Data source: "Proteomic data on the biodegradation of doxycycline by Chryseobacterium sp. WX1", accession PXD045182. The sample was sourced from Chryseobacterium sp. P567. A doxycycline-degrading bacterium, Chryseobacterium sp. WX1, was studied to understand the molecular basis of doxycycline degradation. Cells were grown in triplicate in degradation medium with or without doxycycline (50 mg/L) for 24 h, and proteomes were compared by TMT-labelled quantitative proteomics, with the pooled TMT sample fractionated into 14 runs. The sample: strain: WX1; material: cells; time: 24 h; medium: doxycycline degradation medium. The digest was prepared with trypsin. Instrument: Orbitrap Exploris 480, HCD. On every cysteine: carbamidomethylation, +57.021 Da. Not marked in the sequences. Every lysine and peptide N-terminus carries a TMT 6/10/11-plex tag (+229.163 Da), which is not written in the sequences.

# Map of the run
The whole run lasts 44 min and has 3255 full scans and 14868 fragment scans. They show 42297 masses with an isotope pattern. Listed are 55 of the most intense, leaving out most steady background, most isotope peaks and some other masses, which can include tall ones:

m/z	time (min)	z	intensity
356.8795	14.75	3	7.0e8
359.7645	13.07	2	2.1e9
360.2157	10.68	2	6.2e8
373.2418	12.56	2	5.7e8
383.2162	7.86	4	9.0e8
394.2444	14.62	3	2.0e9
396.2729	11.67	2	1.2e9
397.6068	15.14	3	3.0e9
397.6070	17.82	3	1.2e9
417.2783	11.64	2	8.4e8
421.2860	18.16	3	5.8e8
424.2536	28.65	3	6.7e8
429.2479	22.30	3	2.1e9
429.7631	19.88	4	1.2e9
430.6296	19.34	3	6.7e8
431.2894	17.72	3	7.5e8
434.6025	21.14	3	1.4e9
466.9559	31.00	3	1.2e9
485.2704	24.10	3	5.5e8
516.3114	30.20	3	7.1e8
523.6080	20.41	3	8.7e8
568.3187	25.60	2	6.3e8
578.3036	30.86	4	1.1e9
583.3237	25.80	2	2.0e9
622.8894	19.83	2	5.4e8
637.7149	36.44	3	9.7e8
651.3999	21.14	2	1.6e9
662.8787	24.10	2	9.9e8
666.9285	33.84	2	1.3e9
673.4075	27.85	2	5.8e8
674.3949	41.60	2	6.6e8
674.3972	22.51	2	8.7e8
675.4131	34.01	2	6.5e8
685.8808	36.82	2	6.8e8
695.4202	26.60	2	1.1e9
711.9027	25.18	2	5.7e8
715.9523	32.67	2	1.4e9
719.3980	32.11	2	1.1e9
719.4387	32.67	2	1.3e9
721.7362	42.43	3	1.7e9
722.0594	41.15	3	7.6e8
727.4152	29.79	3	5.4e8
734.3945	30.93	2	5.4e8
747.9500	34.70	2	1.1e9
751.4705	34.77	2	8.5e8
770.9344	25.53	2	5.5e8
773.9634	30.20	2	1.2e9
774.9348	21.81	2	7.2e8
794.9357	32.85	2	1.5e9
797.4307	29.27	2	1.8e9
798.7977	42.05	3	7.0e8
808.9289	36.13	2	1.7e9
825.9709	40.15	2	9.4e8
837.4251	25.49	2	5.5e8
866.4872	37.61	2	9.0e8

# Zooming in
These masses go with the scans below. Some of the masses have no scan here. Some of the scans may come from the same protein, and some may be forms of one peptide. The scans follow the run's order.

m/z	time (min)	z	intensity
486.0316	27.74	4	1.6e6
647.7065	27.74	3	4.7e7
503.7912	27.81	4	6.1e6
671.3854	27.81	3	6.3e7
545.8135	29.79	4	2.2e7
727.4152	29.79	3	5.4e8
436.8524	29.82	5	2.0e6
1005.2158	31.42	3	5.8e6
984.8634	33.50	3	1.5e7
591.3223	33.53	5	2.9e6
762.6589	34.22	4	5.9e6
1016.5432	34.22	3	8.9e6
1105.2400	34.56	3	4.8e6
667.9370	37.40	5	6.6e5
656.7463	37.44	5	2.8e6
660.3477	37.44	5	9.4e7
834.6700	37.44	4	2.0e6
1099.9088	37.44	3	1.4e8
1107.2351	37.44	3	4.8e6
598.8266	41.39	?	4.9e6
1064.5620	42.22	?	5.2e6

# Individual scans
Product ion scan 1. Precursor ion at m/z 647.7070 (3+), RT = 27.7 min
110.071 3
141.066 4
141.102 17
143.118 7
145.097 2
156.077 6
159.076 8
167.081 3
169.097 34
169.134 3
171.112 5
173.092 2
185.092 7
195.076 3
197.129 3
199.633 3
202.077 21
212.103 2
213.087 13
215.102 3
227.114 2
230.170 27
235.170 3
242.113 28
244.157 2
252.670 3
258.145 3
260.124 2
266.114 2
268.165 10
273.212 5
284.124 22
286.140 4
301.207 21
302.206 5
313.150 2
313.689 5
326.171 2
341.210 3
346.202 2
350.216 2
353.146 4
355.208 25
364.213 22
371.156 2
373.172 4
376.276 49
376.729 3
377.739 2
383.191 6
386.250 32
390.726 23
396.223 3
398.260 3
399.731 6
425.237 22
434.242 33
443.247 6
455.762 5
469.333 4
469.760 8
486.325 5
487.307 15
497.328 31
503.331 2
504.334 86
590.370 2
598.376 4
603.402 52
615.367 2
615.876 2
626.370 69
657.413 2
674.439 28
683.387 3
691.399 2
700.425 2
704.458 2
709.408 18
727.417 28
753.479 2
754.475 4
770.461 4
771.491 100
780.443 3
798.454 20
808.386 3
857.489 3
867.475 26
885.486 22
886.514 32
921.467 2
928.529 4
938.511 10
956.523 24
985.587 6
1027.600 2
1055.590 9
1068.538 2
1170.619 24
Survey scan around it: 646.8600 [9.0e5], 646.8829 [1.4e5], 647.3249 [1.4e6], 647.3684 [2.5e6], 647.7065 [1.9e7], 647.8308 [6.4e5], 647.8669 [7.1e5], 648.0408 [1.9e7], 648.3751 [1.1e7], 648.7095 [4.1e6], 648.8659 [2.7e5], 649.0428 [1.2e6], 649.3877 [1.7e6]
Ion assignments:
141.066	internal AS-H2O
141.102	internal PA-CO
143.118	internal AV-CO
145.097	internal TA-CO
159.076	internal AS
169.097	internal PA
169.134	internal PV-CO
171.112	internal AV
173.092	internal TA
185.092	internal DP-CO
197.129	internal PV
213.087	internal DP
215.102	internal VD
230.170	cleaved tag
242.113	internal TAS-H2O
244.157	y2-NH3++
252.670	y2++
258.145	internal SAV
260.124	internal TAS
268.165	internal PAV
273.212	a1
284.124	internal DPA
286.140	internal AVD
301.207	b1
302.206	y3++
326.171	internal PVE
373.172	internal SAVD
376.276	y1
377.739	y5-NH3++
383.191	internal AVDP
386.250	y5++
396.223	internal PAVQ
398.260	b2
469.333	a3
486.325	y2-H2O
487.307	y2-NH3
497.328	b3
504.334	y2
598.376	a4
603.402	y3
626.370	b4
657.413	y4-NH3
674.439	y4
709.408	b5-H2O
727.417	b5
770.461	a6
771.491	y5
780.443	b6-H2O
798.454	b6
857.489	a7
867.475	b7-H2O
885.486	b7
886.514	y6
928.529	a8
938.511	b8-H2O
956.523	b8
985.587	y7
1027.600	a9
1055.590	b9
1170.619	b10
Hits:
1. APVETASAVDPAVQK 99%

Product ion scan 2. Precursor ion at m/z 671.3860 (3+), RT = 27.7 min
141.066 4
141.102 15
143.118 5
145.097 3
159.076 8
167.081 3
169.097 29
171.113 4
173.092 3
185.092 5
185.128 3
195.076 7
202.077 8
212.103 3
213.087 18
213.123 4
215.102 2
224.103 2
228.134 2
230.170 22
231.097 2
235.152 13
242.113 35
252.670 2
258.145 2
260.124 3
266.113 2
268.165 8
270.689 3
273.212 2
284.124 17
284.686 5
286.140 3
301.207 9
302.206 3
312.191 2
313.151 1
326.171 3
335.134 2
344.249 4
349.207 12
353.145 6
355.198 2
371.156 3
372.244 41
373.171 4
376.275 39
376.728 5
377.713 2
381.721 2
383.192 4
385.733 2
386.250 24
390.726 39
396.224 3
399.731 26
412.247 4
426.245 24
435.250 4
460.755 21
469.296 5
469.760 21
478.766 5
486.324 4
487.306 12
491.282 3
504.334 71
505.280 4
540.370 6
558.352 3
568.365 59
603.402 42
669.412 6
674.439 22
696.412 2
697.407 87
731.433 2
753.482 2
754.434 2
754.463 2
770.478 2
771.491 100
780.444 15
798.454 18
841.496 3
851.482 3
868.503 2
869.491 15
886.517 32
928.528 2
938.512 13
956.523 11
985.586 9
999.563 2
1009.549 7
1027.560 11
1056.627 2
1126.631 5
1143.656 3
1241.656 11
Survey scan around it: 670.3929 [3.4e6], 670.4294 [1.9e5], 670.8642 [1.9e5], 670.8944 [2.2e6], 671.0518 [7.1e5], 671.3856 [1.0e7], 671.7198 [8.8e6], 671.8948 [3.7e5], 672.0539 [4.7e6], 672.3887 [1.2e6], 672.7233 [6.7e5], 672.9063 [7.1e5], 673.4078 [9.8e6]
Compared with scan 1, this peptide measures about 71.04 Da heavier. The peaks in common include that scan's y2++, y3, y3++, y4, y5, y5++, y6 and y7. Moved by the same mass: that scan's b2 to 469.296 (b3 here), b3 to 568.365 (b4 here), b4 to 697.407 (b5 here), b5 to 798.454 (b6 here), b6 to 869.491 (b7 here).
Ion assignments:
141.066	internal AS-H2O
141.102	internal AP-CO
143.118	internal AV-CO
145.097	internal TA-CO
159.076	internal AS
169.097	internal AP
171.113	internal AV
173.092	internal TA
185.092	internal DP-CO
213.087	internal DP
215.102	internal VD
228.134	internal VQ
230.170	cleaved tag
231.097	internal ET
242.113	internal TAS-H2O
252.670	y2++
258.145	internal SAV
260.124	internal TAS
268.165	internal APV
273.212	a1
284.124	internal DPA
286.140	internal AVD
301.207	b1
302.206	y3++
326.171	internal PVE
344.249	a2
372.244	b2
373.171	internal SAVD
376.275	y1
383.192	internal AVDP
386.250	y5++
396.224	internal PAVQ
435.250	y6-NH3++
469.296	b3
486.324	y2-H2O
487.306	y2-NH3
504.334	y2
540.370	a4
568.365	b4
603.402	y3
669.412	a5
674.439	y4
697.407	b5
754.463	y5-NH3
771.491	y5
780.444	b6-H2O
798.454	b6
841.496	a7
851.482	b7-H2O
868.503	y6-H2O
869.491	b7
886.517	y6
928.528	a8
938.512	b8-H2O
956.523	b8
985.586	y7
999.563	a9
1009.549	b9-H2O
1027.560	b9
1056.627	y8
1126.631	b10
1143.656	y9
1241.656	b11
Hits:
1. AAPVETASAVDPAVQK 99%

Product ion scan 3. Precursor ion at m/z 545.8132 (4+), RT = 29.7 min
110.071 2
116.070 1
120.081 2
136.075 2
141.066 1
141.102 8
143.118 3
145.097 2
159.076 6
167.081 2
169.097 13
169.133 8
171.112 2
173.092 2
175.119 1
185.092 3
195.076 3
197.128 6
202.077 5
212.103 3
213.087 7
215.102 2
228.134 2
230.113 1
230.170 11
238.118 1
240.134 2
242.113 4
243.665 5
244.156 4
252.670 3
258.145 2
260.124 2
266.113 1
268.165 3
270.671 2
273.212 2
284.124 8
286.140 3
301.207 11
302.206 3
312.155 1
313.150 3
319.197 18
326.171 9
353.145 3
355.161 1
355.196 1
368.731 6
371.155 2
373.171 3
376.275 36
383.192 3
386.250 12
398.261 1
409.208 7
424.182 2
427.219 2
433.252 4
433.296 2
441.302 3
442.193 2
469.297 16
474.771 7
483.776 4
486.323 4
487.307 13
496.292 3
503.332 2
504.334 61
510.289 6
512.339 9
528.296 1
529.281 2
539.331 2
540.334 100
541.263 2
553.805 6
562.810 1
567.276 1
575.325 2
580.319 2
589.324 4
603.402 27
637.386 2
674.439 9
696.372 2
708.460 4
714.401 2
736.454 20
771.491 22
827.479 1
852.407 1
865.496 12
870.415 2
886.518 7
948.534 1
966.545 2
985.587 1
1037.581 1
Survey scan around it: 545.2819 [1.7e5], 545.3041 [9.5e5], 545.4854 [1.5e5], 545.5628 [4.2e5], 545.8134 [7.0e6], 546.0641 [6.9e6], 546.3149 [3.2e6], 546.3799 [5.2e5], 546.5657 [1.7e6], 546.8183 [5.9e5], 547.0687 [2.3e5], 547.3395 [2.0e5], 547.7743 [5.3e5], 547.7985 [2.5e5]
Compared with scan 2, the neutral mass is about 168.09 Da heavier. Shared peaks include that scan's y2++, y3, y3++, y4, y5, y5++, y6 and y7. Moved by the same mass: that scan's b2 to 540.334 (b4 here), b3 to 637.386 (b5 here), b4 to 736.454 (b6 here), b5 to 865.496 (b7 here), b6 to 966.545 (b8 here).
Ion assignments:
141.066	internal AS-H2O
141.102	internal PA-CO
143.118	internal AV-CO
145.097	internal TA-CO
159.076	internal AS
169.097	internal PA
169.133	internal PV-CO
171.112	internal AV
173.092	internal TA
185.092	internal DP-CO
197.128	internal PV
212.103	internal ASA-H2O
213.087	internal DP
215.102	internal VD
228.134	internal VQ
230.113	internal ASA
230.170	cleaved tag
240.134	internal PAA
242.113	internal TAS-H2O
244.156	y2-NH3++
252.670	y2++
258.145	internal SAV
260.124	internal TAS
268.165	internal APV
273.212	a1
284.124	internal DPA
286.140	internal AVD
301.207	b1
302.206	y3++
312.155	internal VDP
326.171	internal PVE
373.171	internal SAVD
376.275	y1
383.192	internal AVDP
386.250	y5++
398.261	b2
427.219	internal PVET
441.302	a3
469.297	b3
486.323	y2-H2O
487.307	y2-NH3
504.334	y2
512.339	a4
540.334	b4
603.402	y3
637.386	b5
674.439	y4
708.460	a6
736.454	b6
771.491	y5
865.496	b7
886.518	y6
948.534	b8-H2O
966.545	b8
985.587	y7
1037.581	b9
Hits:
1. APAAPVETASAVDPAVQK 99%

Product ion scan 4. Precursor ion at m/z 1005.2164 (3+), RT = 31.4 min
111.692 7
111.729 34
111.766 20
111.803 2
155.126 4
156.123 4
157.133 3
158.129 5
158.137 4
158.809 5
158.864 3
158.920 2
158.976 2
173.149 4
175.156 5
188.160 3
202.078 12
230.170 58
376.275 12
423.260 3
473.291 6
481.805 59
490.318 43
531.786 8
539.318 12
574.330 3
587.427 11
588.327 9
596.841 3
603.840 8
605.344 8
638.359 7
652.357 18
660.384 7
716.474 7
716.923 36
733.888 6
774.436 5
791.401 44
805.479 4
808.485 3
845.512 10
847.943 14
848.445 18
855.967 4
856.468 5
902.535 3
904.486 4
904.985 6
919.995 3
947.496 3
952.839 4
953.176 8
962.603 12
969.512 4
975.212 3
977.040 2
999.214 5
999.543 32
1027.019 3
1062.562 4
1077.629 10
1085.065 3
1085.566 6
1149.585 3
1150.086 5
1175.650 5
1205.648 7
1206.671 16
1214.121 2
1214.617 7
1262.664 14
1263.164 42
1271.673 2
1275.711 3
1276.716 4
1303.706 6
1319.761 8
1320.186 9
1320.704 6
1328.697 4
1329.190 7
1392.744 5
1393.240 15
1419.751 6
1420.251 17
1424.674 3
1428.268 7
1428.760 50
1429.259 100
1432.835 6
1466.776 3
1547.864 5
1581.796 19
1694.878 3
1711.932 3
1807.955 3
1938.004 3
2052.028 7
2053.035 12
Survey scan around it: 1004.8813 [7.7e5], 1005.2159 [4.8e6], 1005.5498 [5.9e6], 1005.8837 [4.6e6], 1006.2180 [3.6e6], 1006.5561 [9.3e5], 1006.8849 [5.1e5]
Ion assignments:
230.170	cleaved tag
376.275	y1
423.260	b3++
473.291	y2-NH3
481.805	y4++
490.318	y2
531.786	b5++
539.318	y5++
587.427	b1
588.327	b6++
603.840	y6++
605.344	y3
652.357	b7++
660.384	y7++
716.474	b2
716.923	y8++
733.888	b8++
774.436	y9++
791.401	b9++
845.512	b3
847.943	b10++
848.445	b10++ 13C
855.967	y10++
856.468	y10++ 13C
902.535	b4
904.486	b11++
904.985	b11++ 13C
919.995	y11++
962.603	y4
999.214	prec-H2O+++
999.543	prec-NH3+++
1062.562	b5
1077.629	y5
1085.065	y14++
1085.566	y14++ 13C
1149.585	y15++
1150.086	y15++ 13C
1175.650	b6
1206.671	y6
1262.664	b15++
1263.164	b15++ 13C
1275.711	a7
1276.716	a7 13C
1303.706	b7
1319.761	y7
1432.835	y8
1466.776	b8
1547.864	y9
1581.796	b9
1694.878	b10
1807.955	b11
2052.028	b13
2053.035	b13 13C
Hits:
1. KEEGCLQYDLIEDKDNK 99%

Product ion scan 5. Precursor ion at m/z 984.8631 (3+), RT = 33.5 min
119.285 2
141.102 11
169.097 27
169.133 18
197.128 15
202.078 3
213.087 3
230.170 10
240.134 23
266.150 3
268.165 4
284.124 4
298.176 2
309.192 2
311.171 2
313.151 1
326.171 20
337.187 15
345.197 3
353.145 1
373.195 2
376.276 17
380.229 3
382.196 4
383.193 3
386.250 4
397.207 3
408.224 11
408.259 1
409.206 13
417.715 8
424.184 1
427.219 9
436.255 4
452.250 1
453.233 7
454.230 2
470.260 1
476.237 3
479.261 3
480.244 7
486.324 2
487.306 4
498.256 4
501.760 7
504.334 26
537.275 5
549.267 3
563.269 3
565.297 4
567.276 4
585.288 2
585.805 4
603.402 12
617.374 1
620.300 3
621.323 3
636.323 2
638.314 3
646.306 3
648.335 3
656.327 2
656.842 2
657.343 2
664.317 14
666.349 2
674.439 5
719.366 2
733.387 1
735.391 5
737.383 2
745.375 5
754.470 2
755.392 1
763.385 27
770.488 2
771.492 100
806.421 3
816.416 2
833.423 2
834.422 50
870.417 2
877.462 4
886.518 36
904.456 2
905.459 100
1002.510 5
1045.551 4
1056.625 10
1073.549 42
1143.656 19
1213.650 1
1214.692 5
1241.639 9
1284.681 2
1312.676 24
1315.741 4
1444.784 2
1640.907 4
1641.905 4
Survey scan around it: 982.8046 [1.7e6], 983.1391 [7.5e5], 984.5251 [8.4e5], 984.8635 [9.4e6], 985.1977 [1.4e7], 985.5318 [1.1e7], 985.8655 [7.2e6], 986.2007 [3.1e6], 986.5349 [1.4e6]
Compared with scan 3, the neutral mass is about 772.34 Da heavier. Recurring here: that scan's y1, y2, y3, y4, y5, y5++ and y6. Moved by the same mass: that scan's b1 to 1073.549 (b9 here), b3 to 1241.639 (b11 here), b4 to 1312.676 (b12 here).
Ion assignments:
141.102	internal AP-CO
169.097	internal AP
169.133	internal PV-CO
197.128	internal PV
213.087	internal DP
230.170	cleaved tag
240.134	internal AAP
266.150	internal PAP
268.165	internal APV
284.124	internal DPA
311.171	internal AAPA
326.171	internal PVE
337.187	internal APAP
345.197	b1
376.276	y1
383.193	internal AVDP
386.250	y5++
397.207	internal APVE
408.224	internal PAPAA
427.219	internal PVET
436.255	internal PAAPV
476.237	b2
486.324	y2-H2O
487.306	y2-NH3
498.256	internal PVETA
504.334	y2
563.269	b3
565.297	internal PAAPVE
585.288	internal PVETAS
603.402	y3
636.323	a4
646.306	b4-H2O
664.317	b4
674.439	y4
735.391	a5
745.375	b5-H2O
754.470	y5-NH3
763.385	b5
771.492	y5
816.416	b6-H2O
834.422	b6
877.462	a7
886.518	y6
905.459	b7
1002.510	b8
1045.551	a9
1056.625	y8
1073.549	b9
1143.656	y9
1213.650	a11
1214.692	y10
1241.639	b11
1284.681	a12
1312.676	b12
1315.741	y11
1444.784	y12
1640.907	y14
1641.905	y14 13C
Hits:
1. DMSTVAAPAPAAPVETASAVDPAVQK 99%

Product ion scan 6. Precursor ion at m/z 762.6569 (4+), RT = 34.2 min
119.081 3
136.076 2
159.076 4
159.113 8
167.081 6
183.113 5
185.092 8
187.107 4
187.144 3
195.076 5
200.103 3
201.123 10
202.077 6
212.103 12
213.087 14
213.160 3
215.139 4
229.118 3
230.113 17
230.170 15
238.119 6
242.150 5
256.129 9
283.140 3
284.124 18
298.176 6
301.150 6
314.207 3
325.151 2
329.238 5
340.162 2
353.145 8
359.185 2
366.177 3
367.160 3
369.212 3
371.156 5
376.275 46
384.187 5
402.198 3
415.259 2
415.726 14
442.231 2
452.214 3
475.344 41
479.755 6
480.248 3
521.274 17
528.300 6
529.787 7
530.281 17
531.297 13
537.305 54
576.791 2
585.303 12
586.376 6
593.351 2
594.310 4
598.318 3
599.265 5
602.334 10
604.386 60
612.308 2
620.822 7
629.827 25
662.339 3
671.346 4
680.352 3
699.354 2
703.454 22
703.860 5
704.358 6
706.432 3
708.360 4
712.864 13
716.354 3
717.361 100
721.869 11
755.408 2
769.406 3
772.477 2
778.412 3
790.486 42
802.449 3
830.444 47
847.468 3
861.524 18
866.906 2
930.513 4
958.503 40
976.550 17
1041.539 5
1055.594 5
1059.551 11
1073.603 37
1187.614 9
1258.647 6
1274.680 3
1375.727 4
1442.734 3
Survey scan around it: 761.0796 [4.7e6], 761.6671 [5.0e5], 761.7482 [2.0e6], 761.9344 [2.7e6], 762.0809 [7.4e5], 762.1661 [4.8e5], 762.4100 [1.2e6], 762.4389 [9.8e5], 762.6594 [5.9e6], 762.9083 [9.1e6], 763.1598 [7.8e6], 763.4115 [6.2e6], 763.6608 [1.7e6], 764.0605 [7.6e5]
Ion assignments:
159.076	internal AS
159.113	internal SV-CO
183.113	internal VT-H2O
185.092	internal PN[Deamidated]-CO
187.107	internal SV
187.144	internal TI-CO
200.103	internal QA
201.123	internal VT
212.103	internal NP
213.087	internal PN[Deamidated]
213.160	internal IV
215.139	internal TI
229.118	internal DL
230.113	internal QT
230.170	cleaved tag
242.150	internal LQ
283.140	internal TQA-H2O
284.124	internal PN[Deamidated]A
301.150	internal TQA
314.207	internal TIV
329.238	b1
371.156	internal PN[Deamidated]AS
376.275	y1
402.198	internal TQAT
475.344	y2
528.300	y8-H2O++
531.297	b3
537.305	y8++
586.376	y3-H2O
599.265	internal PN[Deamidated]ASVE
602.334	b4
604.386	y3
699.354	b5-H2O
703.454	y4
717.361	b5
772.477	y5-H2O
790.486	y5
802.449	a6
830.444	b6
861.524	y6
930.513	a7
958.503	b7
976.550	y7
1041.539	b8-H2O
1055.594	y8-H2O
1059.551	b8
1073.603	y8
1187.614	b9
1258.647	b10
1274.680	y10
1375.727	y11
1442.734	b12-H2O
Hits:
1. VSDADLQTQATTIVTSNPN[Deamidated]ASVEVK 99%

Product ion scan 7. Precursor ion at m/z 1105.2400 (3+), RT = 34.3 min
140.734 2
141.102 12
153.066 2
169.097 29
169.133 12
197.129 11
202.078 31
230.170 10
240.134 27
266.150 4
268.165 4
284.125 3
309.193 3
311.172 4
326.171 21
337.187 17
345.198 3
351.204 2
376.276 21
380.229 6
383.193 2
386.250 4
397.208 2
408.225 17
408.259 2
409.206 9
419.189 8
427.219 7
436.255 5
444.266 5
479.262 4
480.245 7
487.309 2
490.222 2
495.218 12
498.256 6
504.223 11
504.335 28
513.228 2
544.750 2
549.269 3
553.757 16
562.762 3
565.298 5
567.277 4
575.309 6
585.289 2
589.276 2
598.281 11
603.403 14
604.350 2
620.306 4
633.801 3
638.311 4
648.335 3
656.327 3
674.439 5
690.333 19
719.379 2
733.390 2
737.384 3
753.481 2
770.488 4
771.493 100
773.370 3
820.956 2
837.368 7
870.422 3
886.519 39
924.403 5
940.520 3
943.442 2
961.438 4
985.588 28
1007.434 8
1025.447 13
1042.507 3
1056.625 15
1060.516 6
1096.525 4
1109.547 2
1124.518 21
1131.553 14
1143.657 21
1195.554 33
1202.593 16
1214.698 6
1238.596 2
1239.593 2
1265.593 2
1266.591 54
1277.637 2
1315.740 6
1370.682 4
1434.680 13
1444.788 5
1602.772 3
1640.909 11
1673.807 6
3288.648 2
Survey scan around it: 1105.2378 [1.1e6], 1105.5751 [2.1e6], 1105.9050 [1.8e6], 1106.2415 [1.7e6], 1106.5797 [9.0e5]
Relative to scan 5, this peptide measures about 361.13 Da heavier. Shared peaks include that scan's y5++, y6, y8, y9, y10, y11, y12 and y14. Moved by the same mass: that scan's b2 to 837.368 (b5 here), b3 to 924.403 (b6 here), b4 to 1025.447 (b7 here), b5 to 1124.518 (b8 here), b6 to 1195.554 (b9 here).
Ion assignments:
141.102	internal AP-CO
169.097	internal AP
169.133	internal PV-CO
197.129	internal PV
230.170	cleaved tag
240.134	internal AAP
266.150	internal PAP
268.165	internal APV
284.125	internal DPA
311.172	internal AAPA
326.171	internal PVE
337.187	internal APAP
345.198	b1
376.276	y1
383.193	internal AVDP
386.250	y5++
397.208	internal APVE
408.225	internal PAPAA
427.219	internal PVET
436.255	internal PAAPV
444.266	b2
487.309	y2-NH3
498.256	internal PVETA
504.335	y2
565.298	internal PAAPVE
575.309	b3
585.289	internal PVETAS
603.403	y3
674.439	y4
690.333	b4
771.493	y5
773.370	b5-CH4SO
820.956	y14++
837.368	b5
886.519	y6
924.403	b6
940.520	y17++
985.588	y7
1007.434	b7-H2O
1025.447	b7
1056.625	y8
1060.516	b8-CH4SO
1096.525	a8
1124.518	b8
1131.553	b9-CH4SO
1143.657	y9
1195.554	b9
1202.593	b10-CH4SO
1214.698	y10
1238.596	a10
1239.593	a10 13C
1266.591	b10
1315.740	y11
1370.682	b12-CH4SO
1434.680	b12
1444.788	y12
1602.772	b14
1640.909	y14
1673.807	b15
Hits:
1. DVMDM[Oxidation]STVAAPAPAAPVETASAVDPAVQK 99%

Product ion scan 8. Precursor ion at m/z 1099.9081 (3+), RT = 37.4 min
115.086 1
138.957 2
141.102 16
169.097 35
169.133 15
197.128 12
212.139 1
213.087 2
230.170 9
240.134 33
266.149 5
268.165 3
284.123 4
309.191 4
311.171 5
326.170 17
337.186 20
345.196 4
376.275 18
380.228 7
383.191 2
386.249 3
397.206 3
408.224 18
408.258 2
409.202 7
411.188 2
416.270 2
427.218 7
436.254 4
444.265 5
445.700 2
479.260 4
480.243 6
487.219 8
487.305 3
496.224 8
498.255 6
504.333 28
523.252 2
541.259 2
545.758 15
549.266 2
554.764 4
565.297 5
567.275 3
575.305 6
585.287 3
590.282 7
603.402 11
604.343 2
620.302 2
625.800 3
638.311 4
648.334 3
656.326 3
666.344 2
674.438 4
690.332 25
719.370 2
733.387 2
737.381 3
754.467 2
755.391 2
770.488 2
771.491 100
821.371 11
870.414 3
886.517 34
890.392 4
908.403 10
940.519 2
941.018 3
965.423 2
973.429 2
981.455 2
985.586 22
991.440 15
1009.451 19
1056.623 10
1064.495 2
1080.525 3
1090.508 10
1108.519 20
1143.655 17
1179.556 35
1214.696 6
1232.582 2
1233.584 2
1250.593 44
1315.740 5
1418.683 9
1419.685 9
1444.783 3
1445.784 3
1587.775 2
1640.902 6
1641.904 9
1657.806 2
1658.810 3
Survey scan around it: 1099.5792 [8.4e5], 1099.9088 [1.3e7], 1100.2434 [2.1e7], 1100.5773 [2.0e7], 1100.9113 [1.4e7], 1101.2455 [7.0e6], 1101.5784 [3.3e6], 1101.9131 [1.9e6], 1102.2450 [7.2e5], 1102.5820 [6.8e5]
Compared with scan 7, the neutral mass is about 16.00 Da lighter. Shared peaks include scan 7's y7, y8, y9, y10, y11, y12, y14 and y17++. Shifted by that mass: scan 7's b5 to 821.371, b6 to 908.403, b7 to 1009.451, b8 to 1108.519, b9 to 1179.556.
Ion assignments:
141.102	internal AP-CO
169.097	internal AP
169.133	internal PV-CO
197.128	internal PV
213.087	internal DP
230.170	cleaved tag
240.134	internal AAP
266.149	internal PAP
268.165	internal APV
284.123	internal DPA
311.171	internal AAPA
326.170	internal PVE
337.186	internal APAP
345.196	b1
376.275	y1
383.191	internal AVDP
386.249	y5++
397.206	internal APVE
408.224	internal PAPAA
416.270	a2
427.218	internal PVET
436.254	internal PAAPV
444.265	b2
487.305	y2-NH3
498.255	internal PVETA
504.333	y2
565.297	internal PAAPVE
575.305	b3
585.287	internal PVETAS
603.402	y3
674.438	y4
690.332	b4
754.467	y5-NH3
771.491	y5
821.371	b5
886.517	y6
890.392	b6-H2O
908.403	b6
940.519	y17++
941.018	y17++ 13C
981.455	a7
985.586	y7
991.440	b7-H2O
1009.451	b7
1056.623	y8
1080.525	a8
1090.508	b8-H2O
1108.519	b8
1143.655	y9
1179.556	b9
1214.696	y10
1232.582	b10-H2O
1233.584	b10-H2O 13C
1250.593	b10
1315.740	y11
1418.683	b12
1419.685	b12 13C
1444.783	y12
1445.784	y12 13C
1640.902	y14
1641.904	y14 13C
1657.806	b15
1658.810	b15 13C
Hits:
1. DVMDMSTVAAPAPAAPVETASAVDPAVQK 99%

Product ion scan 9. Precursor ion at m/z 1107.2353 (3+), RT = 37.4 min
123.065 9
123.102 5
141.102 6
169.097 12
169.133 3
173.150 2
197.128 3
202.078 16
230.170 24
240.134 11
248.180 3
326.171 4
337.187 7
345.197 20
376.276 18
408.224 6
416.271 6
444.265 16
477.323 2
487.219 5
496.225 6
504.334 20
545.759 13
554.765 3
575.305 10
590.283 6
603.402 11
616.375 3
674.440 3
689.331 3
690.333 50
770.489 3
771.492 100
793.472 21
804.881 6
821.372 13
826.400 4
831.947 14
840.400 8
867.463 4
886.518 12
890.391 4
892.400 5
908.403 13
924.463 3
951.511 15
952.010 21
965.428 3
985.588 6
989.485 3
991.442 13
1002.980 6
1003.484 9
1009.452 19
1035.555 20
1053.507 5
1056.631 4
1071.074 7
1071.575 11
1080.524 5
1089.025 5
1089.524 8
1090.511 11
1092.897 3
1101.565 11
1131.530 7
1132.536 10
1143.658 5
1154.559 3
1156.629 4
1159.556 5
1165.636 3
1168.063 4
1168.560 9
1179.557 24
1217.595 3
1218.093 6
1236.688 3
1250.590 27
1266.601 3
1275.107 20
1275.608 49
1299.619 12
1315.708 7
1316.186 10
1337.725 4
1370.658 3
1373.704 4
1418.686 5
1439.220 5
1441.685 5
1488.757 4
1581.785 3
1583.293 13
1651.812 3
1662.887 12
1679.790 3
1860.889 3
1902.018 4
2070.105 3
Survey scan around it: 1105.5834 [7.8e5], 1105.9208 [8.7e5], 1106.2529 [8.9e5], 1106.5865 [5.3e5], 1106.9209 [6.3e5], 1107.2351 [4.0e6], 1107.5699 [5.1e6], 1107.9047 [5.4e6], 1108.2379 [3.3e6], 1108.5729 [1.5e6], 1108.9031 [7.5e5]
Ion assignments: no ion series assigned
Hits: unidentified

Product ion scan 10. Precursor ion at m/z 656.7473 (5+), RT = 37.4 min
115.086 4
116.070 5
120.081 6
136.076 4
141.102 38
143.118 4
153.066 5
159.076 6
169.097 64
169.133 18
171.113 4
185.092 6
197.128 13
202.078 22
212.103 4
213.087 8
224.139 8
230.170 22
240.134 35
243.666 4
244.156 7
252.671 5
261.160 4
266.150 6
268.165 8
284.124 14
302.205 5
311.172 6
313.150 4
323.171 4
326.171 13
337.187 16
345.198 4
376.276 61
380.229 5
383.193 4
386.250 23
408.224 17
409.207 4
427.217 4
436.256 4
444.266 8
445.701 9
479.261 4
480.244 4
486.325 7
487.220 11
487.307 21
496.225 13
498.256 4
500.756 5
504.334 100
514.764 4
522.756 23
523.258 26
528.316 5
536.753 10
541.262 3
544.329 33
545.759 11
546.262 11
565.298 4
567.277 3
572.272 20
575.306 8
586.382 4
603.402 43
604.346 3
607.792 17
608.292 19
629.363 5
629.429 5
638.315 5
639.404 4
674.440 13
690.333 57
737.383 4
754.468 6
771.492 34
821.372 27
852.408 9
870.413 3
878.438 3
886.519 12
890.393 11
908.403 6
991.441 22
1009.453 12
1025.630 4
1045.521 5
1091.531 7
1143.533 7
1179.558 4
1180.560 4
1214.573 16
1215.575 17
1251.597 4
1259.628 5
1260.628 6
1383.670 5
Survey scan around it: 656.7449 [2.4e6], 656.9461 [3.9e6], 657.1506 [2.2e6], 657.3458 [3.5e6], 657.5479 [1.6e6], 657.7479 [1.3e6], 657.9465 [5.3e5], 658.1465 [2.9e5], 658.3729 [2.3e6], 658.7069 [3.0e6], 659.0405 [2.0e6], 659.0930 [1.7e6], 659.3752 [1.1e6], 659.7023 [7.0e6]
Ion assignments: no ion series assigned
Hits: not identified

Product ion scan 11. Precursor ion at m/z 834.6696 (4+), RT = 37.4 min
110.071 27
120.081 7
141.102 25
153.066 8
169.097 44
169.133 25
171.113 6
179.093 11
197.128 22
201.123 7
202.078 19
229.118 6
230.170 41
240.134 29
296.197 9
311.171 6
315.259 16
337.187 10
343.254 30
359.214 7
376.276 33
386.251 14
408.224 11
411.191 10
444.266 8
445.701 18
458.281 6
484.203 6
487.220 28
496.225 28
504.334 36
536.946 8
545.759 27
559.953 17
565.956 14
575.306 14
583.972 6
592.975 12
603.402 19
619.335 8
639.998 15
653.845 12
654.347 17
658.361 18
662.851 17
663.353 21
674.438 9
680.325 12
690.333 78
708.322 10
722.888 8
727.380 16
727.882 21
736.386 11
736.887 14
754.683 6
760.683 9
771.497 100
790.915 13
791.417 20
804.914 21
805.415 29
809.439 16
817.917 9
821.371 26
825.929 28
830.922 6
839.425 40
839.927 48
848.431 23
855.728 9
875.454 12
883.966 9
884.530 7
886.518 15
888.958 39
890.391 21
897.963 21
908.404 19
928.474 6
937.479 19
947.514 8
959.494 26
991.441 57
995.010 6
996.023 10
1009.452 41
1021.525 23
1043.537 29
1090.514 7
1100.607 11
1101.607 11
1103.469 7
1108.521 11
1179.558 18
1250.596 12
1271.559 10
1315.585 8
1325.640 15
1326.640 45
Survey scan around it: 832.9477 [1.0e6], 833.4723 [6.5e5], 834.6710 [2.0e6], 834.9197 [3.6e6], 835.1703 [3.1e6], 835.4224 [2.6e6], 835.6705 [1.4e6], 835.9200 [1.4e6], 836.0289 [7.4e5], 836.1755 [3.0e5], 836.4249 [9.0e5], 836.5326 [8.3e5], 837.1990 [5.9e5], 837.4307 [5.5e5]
Relative to scan 8, this peptide measures about 37.95 Da heavier. Shared peaks include that scan's b10, y1, y2, y3, y4, y5, y5++ and y6. Shifted by that mass, divided by the ion's charge: that scan's y17++ to 959.494.
Ion assignments:
230.170	cleaved tag
240.134	internal AAP
311.171	internal AAPA
337.187	internal APAP
376.276	y1
386.251	y5++
408.224	internal PAPAA
444.266	b2
504.334	y2
575.306	b3
603.402	y3
674.438	y4
690.333	b4
771.497	y5
821.371	b5
830.922	y14-H2O++
839.927	y14++
875.454	y15++
886.518	y6
890.391	b6-H2O
908.404	b6
959.494	y17++
991.441	b7-H2O
995.010	y18++
1009.452	b7
1043.537	y19++
1090.514	b8-H2O
1108.521	b8
1179.558	b9
1250.596	b10
Hits:
1. DVMDMSTVAAPAPAAPVETASAVDPAVQK with a calcium ion in place of two protons (+37.947 Da) (unlocalised) 90%

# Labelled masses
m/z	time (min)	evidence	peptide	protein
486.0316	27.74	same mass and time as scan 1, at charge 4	APVETASAVDPAVQK	BON domain-containing protein (A0A411DJK4)
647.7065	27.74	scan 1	APVETASAVDPAVQK	BON domain-containing protein (A0A411DJK4)
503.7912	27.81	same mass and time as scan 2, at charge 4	AAPVETASAVDPAVQK	BON domain-containing protein (A0A411DJK4)
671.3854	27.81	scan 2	AAPVETASAVDPAVQK	BON domain-containing protein (A0A411DJK4)
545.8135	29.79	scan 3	APAAPVETASAVDPAVQK	BON domain-containing protein (A0A411DJK4)
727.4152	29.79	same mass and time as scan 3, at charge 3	APAAPVETASAVDPAVQK	BON domain-containing protein (A0A411DJK4)
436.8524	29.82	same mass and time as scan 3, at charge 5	APAAPVETASAVDPAVQK	BON domain-containing protein (A0A411DJK4)
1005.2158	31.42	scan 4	KEEGCLQYDLIEDKDNK	Antibiotic biosynthesis monooxygenase (A0A411DLS4)
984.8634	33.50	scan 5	DMSTVAAPAPAAPVETASAVDPAVQK	BON domain-containing protein (A0A411DJK4)
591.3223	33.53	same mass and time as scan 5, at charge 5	DMSTVAAPAPAAPVETASAVDPAVQK	BON domain-containing protein (A0A411DJK4)
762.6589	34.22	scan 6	VSDADLQTQATTIVTSNPN[Deamidated]ASVEVK	BON domain-containing protein (A0A411DJK4)
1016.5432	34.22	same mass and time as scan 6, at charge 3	VSDADLQTQATTIVTSNPN[Deamidated]ASVEVK	BON domain-containing protein (A0A411DJK4)
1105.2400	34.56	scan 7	DVMDM[Oxidation]STVAAPAPAAPVETASAVDPAVQK	BON domain-containing protein (A0A411DJK4)
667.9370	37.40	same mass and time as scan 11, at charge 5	DVMDMSTVAAPAPAAPVETASAVDPAVQK plus a calcium ion in place of two protons (+37.947 Da), site not determined	BON domain-containing protein (A0A411DJK4)
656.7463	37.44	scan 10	unknown	-
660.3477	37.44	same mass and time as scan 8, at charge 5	DVMDMSTVAAPAPAAPVETASAVDPAVQK	BON domain-containing protein (A0A411DJK4)
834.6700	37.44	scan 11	DVMDMSTVAAPAPAAPVETASAVDPAVQK and a calcium ion in place of two protons (+37.947 Da), position not fixed by the fragments	BON domain-containing protein (A0A411DJK4)
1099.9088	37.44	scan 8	DVMDMSTVAAPAPAAPVETASAVDPAVQK	BON domain-containing protein (A0A411DJK4)
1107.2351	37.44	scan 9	unknown	-
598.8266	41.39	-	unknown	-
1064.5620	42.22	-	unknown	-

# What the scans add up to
- Scans 1, 2, 3, 5, 6, 7, 8 and 11: 6 peptides of BON domain-containing protein (EU348_04810, A0A411DJK4, Chryseobacterium indologenes). These scans cover residues 25-49 and 80-108 of its 162 residues.